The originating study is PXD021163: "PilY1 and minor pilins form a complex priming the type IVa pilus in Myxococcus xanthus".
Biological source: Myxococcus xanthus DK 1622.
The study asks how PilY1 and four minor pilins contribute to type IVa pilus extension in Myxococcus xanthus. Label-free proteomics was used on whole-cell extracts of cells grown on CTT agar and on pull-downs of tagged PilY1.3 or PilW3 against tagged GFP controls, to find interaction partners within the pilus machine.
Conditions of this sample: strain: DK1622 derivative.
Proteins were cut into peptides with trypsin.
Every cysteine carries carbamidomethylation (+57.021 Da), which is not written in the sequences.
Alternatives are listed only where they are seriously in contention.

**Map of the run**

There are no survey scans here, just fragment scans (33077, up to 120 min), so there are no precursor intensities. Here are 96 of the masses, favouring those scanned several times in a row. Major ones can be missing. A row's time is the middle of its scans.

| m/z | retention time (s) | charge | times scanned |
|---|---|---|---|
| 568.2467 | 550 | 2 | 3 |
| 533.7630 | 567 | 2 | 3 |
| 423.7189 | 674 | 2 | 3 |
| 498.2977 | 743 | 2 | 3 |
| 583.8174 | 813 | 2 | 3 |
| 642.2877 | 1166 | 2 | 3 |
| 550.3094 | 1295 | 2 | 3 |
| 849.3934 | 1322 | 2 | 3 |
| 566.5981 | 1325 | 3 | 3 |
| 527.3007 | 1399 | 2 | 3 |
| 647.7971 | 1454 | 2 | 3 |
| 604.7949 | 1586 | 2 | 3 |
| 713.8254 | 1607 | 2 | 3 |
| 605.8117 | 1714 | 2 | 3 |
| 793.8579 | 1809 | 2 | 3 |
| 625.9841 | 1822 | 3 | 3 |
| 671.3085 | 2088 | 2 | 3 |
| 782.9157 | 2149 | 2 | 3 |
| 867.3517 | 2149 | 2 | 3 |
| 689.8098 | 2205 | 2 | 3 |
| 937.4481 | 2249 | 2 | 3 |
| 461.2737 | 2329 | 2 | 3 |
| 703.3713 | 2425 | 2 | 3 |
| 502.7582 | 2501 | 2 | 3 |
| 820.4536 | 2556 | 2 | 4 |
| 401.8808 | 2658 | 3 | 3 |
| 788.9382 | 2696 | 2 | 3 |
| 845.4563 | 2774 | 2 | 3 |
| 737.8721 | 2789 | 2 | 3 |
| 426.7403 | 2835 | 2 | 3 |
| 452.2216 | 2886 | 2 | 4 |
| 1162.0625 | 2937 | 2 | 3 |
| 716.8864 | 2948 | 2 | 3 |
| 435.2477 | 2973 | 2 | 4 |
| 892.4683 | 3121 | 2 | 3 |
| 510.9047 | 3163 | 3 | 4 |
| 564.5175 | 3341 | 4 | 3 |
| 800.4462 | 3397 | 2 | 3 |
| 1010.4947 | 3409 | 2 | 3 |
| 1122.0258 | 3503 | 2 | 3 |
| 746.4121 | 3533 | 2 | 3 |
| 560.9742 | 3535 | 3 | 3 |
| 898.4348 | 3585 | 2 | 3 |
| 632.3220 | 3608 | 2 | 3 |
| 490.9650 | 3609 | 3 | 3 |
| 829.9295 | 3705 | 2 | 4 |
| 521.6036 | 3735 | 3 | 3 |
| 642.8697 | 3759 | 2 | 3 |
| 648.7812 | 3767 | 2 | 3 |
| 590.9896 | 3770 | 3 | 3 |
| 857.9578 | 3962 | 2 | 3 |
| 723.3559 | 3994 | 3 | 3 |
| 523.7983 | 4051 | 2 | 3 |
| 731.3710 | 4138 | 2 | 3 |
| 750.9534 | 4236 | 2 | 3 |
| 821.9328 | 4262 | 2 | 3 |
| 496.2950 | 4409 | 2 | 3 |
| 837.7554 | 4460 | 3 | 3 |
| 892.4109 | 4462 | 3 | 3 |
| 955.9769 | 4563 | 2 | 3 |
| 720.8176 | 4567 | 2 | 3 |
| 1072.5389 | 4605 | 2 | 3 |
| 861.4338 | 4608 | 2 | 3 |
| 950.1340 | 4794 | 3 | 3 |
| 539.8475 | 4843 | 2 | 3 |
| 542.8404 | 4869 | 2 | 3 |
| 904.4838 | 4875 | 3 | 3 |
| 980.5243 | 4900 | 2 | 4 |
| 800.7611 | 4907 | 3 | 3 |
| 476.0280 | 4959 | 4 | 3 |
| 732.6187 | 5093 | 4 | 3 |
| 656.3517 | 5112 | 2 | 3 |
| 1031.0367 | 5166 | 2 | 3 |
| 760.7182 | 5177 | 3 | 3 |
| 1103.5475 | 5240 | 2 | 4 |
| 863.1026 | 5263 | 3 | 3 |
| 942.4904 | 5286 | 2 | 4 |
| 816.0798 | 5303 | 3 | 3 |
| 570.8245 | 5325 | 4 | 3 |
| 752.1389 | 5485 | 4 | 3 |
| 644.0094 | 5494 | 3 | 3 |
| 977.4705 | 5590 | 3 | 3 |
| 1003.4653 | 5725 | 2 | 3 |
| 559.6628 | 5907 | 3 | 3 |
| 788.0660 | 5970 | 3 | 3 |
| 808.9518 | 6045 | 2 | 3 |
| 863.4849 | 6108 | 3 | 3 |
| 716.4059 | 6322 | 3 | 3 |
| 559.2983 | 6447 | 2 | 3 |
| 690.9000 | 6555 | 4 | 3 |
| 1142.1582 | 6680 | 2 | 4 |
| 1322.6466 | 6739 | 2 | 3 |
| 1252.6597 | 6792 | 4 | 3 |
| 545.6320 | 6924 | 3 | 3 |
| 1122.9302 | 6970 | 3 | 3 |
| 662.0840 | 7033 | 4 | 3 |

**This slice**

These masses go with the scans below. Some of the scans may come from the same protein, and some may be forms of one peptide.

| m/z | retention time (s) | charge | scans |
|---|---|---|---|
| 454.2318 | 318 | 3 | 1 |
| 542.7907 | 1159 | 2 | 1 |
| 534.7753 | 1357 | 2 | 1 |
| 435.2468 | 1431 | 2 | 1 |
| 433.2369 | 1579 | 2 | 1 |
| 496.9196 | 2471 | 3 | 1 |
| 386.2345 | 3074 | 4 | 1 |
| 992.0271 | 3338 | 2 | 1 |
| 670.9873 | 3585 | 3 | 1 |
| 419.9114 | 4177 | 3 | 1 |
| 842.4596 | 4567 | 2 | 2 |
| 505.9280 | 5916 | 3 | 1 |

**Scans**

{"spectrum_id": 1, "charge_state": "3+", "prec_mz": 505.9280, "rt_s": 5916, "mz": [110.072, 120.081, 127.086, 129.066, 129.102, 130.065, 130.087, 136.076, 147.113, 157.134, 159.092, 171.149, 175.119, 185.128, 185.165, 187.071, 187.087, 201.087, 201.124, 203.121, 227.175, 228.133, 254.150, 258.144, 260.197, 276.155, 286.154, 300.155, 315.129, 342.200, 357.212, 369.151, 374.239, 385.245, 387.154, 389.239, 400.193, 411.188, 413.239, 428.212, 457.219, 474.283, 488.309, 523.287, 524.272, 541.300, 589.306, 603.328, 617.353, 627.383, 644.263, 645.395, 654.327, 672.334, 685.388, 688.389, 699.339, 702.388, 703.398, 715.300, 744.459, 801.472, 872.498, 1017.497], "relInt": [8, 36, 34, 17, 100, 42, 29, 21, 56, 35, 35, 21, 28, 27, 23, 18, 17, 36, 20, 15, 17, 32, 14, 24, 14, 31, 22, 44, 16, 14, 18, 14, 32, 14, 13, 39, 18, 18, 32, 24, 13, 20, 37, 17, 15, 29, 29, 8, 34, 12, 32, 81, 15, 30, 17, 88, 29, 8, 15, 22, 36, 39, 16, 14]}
Best hit: AGEEWAALAEVLEK
Certainty: 0.99
Alternatives: none
Labelled peaks:
129.066,b2
129.102,y1-H2O
130.087,y1-NH3
147.113,y1
159.092,immonium W
258.144,y2-H2O
276.155,y2
300.155,internal AEV
342.200,internal EVL
387.154,b4
389.239,y3
413.239,internal LAEV
488.309,y4
617.353,y5
644.263,b6
688.389,y6
715.300,b7
801.472,y7
872.498,y8
Likely interfering peptide: QADLLMVVGTINLK (3+, m/z 505.63): y2 260.197, b3 315.129, y3 374.239, b4 428.212, b5 541.300, y6 645.395, b6 672.334, y7 744.459

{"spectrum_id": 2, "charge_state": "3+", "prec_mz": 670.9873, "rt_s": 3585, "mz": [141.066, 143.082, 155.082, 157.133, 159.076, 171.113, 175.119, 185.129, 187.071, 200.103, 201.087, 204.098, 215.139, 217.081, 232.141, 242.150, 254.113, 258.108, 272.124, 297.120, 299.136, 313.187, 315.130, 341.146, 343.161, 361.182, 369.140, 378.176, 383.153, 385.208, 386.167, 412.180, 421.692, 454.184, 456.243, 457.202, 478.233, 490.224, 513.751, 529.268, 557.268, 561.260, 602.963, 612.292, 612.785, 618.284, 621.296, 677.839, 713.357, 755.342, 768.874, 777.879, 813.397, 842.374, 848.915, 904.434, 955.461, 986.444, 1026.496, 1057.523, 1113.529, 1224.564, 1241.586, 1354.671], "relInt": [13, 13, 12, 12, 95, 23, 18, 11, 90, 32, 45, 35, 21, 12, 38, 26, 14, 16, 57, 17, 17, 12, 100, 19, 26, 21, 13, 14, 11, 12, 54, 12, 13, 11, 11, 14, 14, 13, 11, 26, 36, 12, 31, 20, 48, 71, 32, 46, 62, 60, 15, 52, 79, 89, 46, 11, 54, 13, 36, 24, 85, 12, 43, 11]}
Best hit: DAQAAEALQSALSHGAEEGR
Certainty: 0.99
Alternatives: none
Labelled peaks:
143.082,internal AA
157.133,internal AL-CO
159.076,a2
175.119,y1
185.129,internal AL
187.071,b2
200.103,internal AQ
201.087,internal AE
232.141,y2
242.150,internal LQ
254.113,internal AAE-H2O
258.108,internal GAE
272.124,internal AAE
297.120,b3-H2O
313.187,internal ALQ
315.130,b3
343.161,internal AAEA
361.182,y3
369.140,b4-NH3
378.176,y7^2+
385.208,internal AEAL
386.167,b4
421.692,y8^2+
457.202,b5
478.233,y9^2+
490.224,y4
513.751,y10^2+
557.268,y11^2+
561.260,y5
612.292,y12-H2O^2+
612.785,y12-NH3^2+
618.284,y6
621.296,y12^2+
677.839,y13^2+
713.357,y14^2+
755.342,y7
768.874,y15-H2O^2+
777.879,y15^2+
813.397,y16^2+
842.374,y8
848.915,y17^2+
904.434,y18-NH3^2+
955.461,y9
1026.496,y10
1113.529,y11
1224.564,y12-NH3
1241.586,y12
1354.671,y13

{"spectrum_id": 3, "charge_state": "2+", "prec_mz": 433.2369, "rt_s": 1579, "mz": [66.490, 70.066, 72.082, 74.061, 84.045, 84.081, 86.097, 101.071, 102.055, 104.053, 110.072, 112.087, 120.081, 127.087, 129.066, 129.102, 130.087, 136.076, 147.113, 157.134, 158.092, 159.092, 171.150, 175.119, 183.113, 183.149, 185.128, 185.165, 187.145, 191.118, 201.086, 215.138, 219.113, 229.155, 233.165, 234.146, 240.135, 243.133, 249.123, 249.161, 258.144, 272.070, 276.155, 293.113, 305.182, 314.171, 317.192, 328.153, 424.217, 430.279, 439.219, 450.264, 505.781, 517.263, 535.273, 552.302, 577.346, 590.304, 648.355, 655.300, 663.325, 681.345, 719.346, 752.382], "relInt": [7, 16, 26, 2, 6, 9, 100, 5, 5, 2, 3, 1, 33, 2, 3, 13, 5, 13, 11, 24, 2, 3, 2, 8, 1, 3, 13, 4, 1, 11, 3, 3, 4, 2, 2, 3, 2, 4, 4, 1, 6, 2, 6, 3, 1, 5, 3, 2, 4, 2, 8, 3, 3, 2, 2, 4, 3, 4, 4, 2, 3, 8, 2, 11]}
Best hit: LAELYEK
Certainty: 0.99
Alternatives: none
Labelled peaks:
84.045,immonium E-H2O
84.081,immonium K-NH3
86.097,immonium L/I
102.055,immonium E
129.102,y1-H2O
130.087,y1-NH3
136.076,immonium Y
147.113,y1
157.134,a2
185.128,b2
201.086,internal AE
215.138,internal EL-CO
243.133,internal EL
258.144,y2-H2O
276.155,y2
293.113,internal YE
314.171,b3
439.219,y3
535.273,y4-NH3
552.302,y4
681.345,y5
752.382,y6

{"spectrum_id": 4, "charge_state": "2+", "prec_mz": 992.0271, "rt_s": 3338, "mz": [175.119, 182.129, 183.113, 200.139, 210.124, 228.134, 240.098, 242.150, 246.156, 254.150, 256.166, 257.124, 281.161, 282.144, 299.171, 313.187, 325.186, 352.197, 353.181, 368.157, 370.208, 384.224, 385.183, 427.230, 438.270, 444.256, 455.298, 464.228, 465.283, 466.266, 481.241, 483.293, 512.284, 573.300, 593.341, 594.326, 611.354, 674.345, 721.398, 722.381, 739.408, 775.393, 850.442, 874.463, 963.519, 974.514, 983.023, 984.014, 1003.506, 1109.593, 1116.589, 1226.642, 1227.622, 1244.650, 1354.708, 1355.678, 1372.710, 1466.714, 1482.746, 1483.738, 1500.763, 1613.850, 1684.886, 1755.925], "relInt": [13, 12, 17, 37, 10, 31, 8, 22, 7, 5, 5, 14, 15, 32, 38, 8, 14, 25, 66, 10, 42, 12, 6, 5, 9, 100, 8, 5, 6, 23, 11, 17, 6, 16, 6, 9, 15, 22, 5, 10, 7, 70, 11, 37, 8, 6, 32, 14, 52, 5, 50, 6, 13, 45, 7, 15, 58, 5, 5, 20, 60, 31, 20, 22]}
Best hit: QVAALQQQLEVTTEPTAR
Certainty: 0.99
Alternatives: none
Labelled peaks:
175.119,y1
200.139,a2
210.124,b2-H2O
228.134,b2
242.150,internal LQ
246.156,y2
256.166,internal AAL
257.124,internal QQ
281.161,b3-H2O
282.144,b3-NH3
299.171,b3
313.187,internal ALQ
352.197,b4-H2O
353.181,b4-NH3
370.208,b4
384.224,internal AALQ
385.183,internal QQQ
427.230,y4-NH3
444.256,y4
455.298,a5
465.283,b5-H2O
466.266,b5-NH3
483.293,b5
573.300,y5
593.341,b6-H2O
594.326,b6-NH3
611.354,b6
674.345,y6
721.398,b7-H2O
722.381,b7-NH3
739.408,b7
775.393,y7
850.442,b8-NH3
874.463,y8
963.519,b9-NH3
983.023,p-H2O^2+
1003.506,y9
1109.593,b10
1116.589,y10
1226.642,y11-H2O
1227.622,y11-NH3
1244.650,y11
1354.708,y12-H2O
1355.678,y12-NH3
1372.710,y12
1482.746,y13-H2O
1483.738,y13-NH3
1500.763,y13
1613.850,y14
1684.886,y15
1755.925,y16

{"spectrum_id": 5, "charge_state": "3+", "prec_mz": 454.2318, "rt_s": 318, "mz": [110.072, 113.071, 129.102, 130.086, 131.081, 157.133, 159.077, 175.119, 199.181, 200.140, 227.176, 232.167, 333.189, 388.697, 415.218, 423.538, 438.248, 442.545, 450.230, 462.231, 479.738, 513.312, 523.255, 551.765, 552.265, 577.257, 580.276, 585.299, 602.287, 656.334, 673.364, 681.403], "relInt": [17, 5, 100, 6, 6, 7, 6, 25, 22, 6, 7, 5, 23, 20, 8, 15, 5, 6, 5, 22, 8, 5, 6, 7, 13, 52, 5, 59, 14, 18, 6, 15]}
Best hit: ALREDAKDEGTR
Certainty: 0.99
Alternatives: none
Labelled peaks:
131.081,internal GT-CO
157.133,a2
159.077,internal GT
175.119,y1
200.140,internal AK
333.189,y3
388.697,y7^2+
450.230,b8^2+
462.231,y4
577.257,y5
580.276,y10-NH3^2+
585.299,b5
656.334,b6

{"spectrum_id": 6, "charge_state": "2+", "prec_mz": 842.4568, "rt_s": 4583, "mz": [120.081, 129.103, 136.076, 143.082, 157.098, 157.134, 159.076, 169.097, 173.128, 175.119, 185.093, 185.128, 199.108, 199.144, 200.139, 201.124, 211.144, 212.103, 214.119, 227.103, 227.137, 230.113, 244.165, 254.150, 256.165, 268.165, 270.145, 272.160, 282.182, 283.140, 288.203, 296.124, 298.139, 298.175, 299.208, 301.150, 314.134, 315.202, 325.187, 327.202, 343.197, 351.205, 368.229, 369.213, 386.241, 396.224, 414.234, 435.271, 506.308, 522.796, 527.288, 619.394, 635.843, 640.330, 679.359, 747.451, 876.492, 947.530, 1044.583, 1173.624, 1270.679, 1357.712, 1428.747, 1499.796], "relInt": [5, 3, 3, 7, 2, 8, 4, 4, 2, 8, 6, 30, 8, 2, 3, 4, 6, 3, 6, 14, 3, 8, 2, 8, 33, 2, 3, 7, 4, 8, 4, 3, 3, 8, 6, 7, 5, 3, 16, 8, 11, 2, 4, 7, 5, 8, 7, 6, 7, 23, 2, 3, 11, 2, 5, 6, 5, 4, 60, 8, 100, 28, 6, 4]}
Best hit: LAAASPEPAEQLAFLR
Certainty: 0.99
Alternatives: none
Labelled peaks:
120.081,immonium F
143.082,internal AA
157.098,internal SP-CO
157.134,a2
159.076,internal AS
169.097,internal PA
175.119,y1
185.093,internal SP
185.128,b2
199.108,internal PE-CO
212.103,internal AAS-H2O
214.119,internal AAA
227.103,internal PE
230.113,internal AAS
256.165,b3
288.203,y2
296.124,internal SPE-H2O
298.139,internal EPA
299.208,a4
301.150,internal AAAS
314.134,internal SPE
327.202,b4
386.241,a5
396.224,b5-H2O
414.234,b5
435.271,y3
506.308,y4
522.796,y9^2+
619.394,y5
635.843,y11^2+
640.330,b7
679.359,y12^2+
747.451,y6
876.492,y7
947.530,y8
1044.583,y9
1173.624,y10
1270.679,y11
1357.712,y12
1428.747,y13
1499.796,y14

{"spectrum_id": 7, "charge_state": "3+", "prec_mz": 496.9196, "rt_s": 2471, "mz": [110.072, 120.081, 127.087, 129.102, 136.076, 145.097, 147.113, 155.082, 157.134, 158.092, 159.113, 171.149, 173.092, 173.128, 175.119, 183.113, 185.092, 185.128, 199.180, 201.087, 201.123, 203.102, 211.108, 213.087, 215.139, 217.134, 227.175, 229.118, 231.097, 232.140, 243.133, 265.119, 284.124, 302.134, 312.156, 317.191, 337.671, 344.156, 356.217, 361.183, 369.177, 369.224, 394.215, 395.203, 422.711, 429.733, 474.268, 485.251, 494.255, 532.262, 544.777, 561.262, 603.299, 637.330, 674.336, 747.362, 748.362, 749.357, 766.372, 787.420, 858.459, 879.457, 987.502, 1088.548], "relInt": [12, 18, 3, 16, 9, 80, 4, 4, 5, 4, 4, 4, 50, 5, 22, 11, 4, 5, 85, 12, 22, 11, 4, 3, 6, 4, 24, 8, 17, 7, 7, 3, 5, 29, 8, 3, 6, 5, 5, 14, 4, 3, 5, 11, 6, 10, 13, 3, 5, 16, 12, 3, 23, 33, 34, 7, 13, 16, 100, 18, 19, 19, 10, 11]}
Best hit: TAEVTEALAAHYGR
Certainty: 0.99
Alternatives: none
Labelled peaks:
110.072,immonium H
136.076,immonium Y
145.097,a2
155.082,b2-H2O
157.134,internal AL-CO
158.092,y1-NH3
173.092,b2
173.128,internal VT-CO
175.119,y1
183.113,internal VT-H2O
185.128,internal AL
201.087,internal AE
201.123,internal VT
203.102,internal TE-CO
211.108,internal EV-H2O
213.087,internal TE-H2O
229.118,internal EV
231.097,internal TE
232.140,y2
284.124,b3-H2O
302.134,b3
337.671,y6^2+
394.215,y7^2+
395.203,y3
429.733,y8^2+
485.251,y9-H2O^2+
494.255,y9^2+
532.262,y4
544.777,y10^2+
603.299,y5
674.336,y6
787.420,y7
858.459,y8
987.502,y9
1088.548,y10

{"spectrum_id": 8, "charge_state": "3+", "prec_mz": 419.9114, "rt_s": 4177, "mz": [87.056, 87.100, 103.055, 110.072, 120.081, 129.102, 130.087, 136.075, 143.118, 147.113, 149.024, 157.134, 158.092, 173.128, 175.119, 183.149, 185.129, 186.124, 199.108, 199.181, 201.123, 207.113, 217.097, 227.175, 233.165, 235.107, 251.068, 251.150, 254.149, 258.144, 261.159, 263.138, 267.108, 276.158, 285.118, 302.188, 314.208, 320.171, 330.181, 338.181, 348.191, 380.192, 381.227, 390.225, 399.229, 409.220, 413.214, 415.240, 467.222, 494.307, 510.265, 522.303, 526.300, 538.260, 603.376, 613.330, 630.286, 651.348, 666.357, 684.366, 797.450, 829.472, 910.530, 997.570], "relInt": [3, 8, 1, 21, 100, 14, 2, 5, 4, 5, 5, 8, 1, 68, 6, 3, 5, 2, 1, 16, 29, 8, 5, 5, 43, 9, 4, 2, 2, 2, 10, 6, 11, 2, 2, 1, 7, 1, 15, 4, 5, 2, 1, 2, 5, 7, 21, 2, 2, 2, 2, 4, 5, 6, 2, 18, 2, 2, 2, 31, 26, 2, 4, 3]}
Best hit: LFSLLASIHEK
Certainty: 0.99
Alternatives: none
Labelled peaks:
110.072,immonium H
120.081,immonium F
129.102,y1-H2O
130.087,y1-NH3
147.113,y1
157.134,internal LA-CO
173.128,internal SL-CO
185.129,internal LA
199.181,internal LL-CO
201.123,internal SL
207.113,y3^2+
217.097,internal FS-H2O
227.175,internal LL
233.165,a2
235.107,internal FS
251.150,internal IH
258.144,y2-H2O
261.159,b2
267.108,internal HE
276.158,y2
314.208,internal SLL
320.171,internal SIH-H2O
330.181,b3-H2O
338.181,internal SIH
348.191,b3
380.192,internal IHE
390.225,y7-H2O^2+
399.229,y7^2+
409.220,internal ASIH
413.214,y3
467.222,internal SIHE
526.300,y4
613.330,y5
666.357,y6-H2O
684.366,y6
797.450,y7
910.530,y8
997.570,y9

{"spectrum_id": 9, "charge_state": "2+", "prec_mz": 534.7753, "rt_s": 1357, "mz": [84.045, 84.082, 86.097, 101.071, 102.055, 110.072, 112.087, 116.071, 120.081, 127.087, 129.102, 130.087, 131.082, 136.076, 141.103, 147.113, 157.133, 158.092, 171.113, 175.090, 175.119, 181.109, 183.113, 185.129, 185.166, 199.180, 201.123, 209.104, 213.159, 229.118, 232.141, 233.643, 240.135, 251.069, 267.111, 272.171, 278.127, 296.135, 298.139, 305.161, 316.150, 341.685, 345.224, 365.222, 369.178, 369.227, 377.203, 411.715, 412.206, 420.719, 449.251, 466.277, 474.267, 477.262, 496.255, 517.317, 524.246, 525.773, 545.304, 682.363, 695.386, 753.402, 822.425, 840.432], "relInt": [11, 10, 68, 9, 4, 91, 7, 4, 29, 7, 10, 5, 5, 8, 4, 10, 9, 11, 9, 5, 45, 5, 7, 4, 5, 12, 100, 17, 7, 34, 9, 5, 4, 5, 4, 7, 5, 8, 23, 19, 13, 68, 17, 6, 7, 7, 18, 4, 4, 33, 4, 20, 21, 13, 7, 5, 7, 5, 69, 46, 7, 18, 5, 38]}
Best hit: DLSAHAELGR
Certainty: 0.99
Alternatives: none
Labelled peaks:
84.045,immonium E-H2O
86.097,immonium L/I
102.055,immonium E
110.072,immonium H
112.087,immonium R-NH3
158.092,y1-NH3
171.113,internal LG
175.119,y1
181.109,internal AH-CO
201.123,a2
209.104,internal AH
229.118,b2
232.141,y2
278.127,internal SAH-H2O
296.135,internal SAH
316.150,b3
341.685,y6^2+
345.224,y3
369.178,b4-H2O
377.203,y7^2+
411.715,y8-H2O^2+
412.206,y8-NH3^2+
420.719,y8^2+
474.267,y4
477.262,y9^2+
524.246,b5
525.773,p-H2O^2+
545.304,y5
682.363,y6
753.402,y7
822.425,y8-H2O
840.432,y8

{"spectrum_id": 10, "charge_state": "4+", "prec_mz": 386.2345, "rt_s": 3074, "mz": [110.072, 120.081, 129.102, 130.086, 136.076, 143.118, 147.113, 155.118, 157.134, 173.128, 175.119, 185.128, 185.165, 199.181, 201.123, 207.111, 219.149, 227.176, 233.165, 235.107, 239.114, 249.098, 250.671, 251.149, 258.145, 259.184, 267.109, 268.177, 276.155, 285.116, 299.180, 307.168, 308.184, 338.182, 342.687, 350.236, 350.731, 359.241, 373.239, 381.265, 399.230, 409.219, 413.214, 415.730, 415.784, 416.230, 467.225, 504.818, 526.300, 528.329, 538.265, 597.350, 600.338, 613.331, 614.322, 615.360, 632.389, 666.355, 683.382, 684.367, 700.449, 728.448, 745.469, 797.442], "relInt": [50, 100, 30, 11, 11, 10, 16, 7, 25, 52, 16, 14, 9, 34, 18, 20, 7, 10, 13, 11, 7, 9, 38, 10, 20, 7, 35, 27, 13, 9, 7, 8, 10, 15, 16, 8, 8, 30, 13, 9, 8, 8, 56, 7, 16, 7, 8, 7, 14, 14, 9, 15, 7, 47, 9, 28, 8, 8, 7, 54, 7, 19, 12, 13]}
Against scan 8, the neutral mass is about 284.20 Da heavier. Shared peaks include that scan's y2, y3, y3^2+, y4, y5, y6, y7 and y7^2+. Shifted by that mass: scan 8's b3 to 632.389 (b5 here).
Best hit: KRLFSLLASIHEK
Certainty: 0.99
Alternatives: none
Labelled peaks:
110.072,immonium H
120.081,immonium F
129.102,y1-H2O
130.086,y1-NH3
147.113,y1
157.134,internal LA-CO
173.128,internal SL-CO
185.128,internal LA
199.181,internal LL-CO
201.123,internal SL
207.111,y3^2+
227.176,internal LL
235.107,internal FS
239.114,internal HE-CO
249.098,internal HE-H2O
251.149,internal IH
258.145,y2-H2O
267.109,internal HE
268.177,b2-NH3
276.155,y2
307.168,y5^2+
308.184,b5-NH3^2+
338.182,internal SIH
342.687,y6^2+
373.239,b6^2+
381.265,b3-NH3
399.230,y7^2+
409.219,internal ASIH
413.214,y3
467.225,internal SIHE
526.300,y4
528.329,b4-NH3
613.331,y5
615.360,b5-NH3
632.389,b5
666.355,y6-H2O
684.367,y6
728.448,b6-NH3
745.469,b6
797.442,y7

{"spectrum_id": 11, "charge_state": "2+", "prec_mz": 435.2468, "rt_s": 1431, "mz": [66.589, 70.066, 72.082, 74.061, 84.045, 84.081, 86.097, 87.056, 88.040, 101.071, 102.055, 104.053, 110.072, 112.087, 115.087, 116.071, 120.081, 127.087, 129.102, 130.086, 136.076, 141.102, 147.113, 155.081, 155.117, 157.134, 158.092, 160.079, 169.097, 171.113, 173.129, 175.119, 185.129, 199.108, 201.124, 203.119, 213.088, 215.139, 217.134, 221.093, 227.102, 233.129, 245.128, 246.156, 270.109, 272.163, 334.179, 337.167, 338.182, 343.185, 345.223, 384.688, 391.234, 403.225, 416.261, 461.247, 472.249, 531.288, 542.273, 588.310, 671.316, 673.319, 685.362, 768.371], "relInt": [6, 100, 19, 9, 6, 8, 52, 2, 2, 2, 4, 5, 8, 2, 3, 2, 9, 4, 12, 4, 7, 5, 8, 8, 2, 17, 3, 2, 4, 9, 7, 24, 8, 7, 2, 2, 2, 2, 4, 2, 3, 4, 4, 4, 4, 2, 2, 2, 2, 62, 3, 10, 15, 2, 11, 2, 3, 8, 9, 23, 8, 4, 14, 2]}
Best hit: LAPGDAGLR
Certainty: 0.99
Alternatives: none
Labelled peaks:
70.066,immonium P
86.097,immonium L/I
88.040,immonium D
112.087,immonium R-NH3
127.087,internal PG-CO
141.102,internal AP-CO
155.081,internal PG
157.134,a2
158.092,y1-NH3
169.097,internal AP
171.113,internal GL
175.119,y1
185.129,b2
270.109,internal PGD
334.179,y7-H2O^2+
343.185,y7^2+
345.223,y3
416.261,y4
531.288,y5
588.310,y6
685.362,y7

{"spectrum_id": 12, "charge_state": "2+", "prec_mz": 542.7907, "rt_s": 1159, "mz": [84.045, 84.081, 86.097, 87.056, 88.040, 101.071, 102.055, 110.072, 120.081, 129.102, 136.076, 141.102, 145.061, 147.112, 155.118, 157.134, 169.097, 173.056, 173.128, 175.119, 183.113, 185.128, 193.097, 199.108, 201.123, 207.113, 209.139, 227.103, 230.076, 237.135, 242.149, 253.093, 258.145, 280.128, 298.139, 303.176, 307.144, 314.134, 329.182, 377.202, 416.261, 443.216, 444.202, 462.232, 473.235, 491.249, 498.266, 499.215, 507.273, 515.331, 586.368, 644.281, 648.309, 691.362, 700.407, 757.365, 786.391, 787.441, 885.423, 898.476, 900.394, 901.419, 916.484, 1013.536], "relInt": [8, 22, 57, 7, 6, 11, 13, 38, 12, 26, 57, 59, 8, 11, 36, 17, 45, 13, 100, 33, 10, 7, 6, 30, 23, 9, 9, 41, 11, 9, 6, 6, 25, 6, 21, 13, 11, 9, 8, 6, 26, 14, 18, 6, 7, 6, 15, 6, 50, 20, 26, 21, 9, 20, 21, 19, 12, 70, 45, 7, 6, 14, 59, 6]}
Best hit: APESNAVLQR
Certainty: 0.99
Alternatives: none
Labelled peaks:
84.045,immonium E-H2O
86.097,immonium L/I
87.056,immonium N
101.071,immonium Q
102.055,immonium E
141.102,a2
169.097,b2
175.119,y1
280.128,b3-H2O
298.139,b3
303.176,y2
314.134,internal PES
416.261,y3
498.266,y9-H2O^2+
499.215,b5
507.273,y9^2+
515.331,y4
586.368,y5
700.407,y6
787.441,y7
898.476,y8-H2O
916.484,y8
1013.536,y9
Likely interfering peptide: SLGALAEHCK (2+, m/z 543.27): y1 147.112, b2 201.123, b3 258.145, y2 307.144, b4 329.182, y3 444.202, y5 644.281, y6 757.365, y8 885.423

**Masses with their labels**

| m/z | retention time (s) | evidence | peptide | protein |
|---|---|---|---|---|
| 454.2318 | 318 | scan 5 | ALREDAKDEGTR | agmK |
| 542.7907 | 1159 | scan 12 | APESNAVLQR | agmK |
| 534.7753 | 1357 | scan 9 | DLSAHAELGR | agmK |
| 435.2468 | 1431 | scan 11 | LAPGDAGLR | agmK |
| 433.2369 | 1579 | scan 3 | LAELYEK | agmK |
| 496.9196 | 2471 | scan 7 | TAEVTEALAAHYGR | agmK |
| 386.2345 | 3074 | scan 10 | KRLFSLLASIHEK | agmK |
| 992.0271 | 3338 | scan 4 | QVAALQQQLEVTTEPTAR | agmK |
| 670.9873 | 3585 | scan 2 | DAQAAEALQSALSHGAEEGR | agmK |
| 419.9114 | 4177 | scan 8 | LFSLLASIHEK | agmK |
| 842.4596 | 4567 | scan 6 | LAAASPEPAEQLAFLR | agmK |
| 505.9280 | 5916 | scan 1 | AGEEWAALAEVLEK | agmK |

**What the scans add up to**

- Scans 1, 2, 3, 4, 5, 6, 7, 8, 9, 10, 11 and 12: 12 peptides of Adventurous gliding motility protein AgmK (agmK, Q1D2V1). These scans cover residues 462-475, 482-512, 527-538, 547-556, 602-611, 658-677, 682-688, 835-843 and 924-953 of its 3822 residues.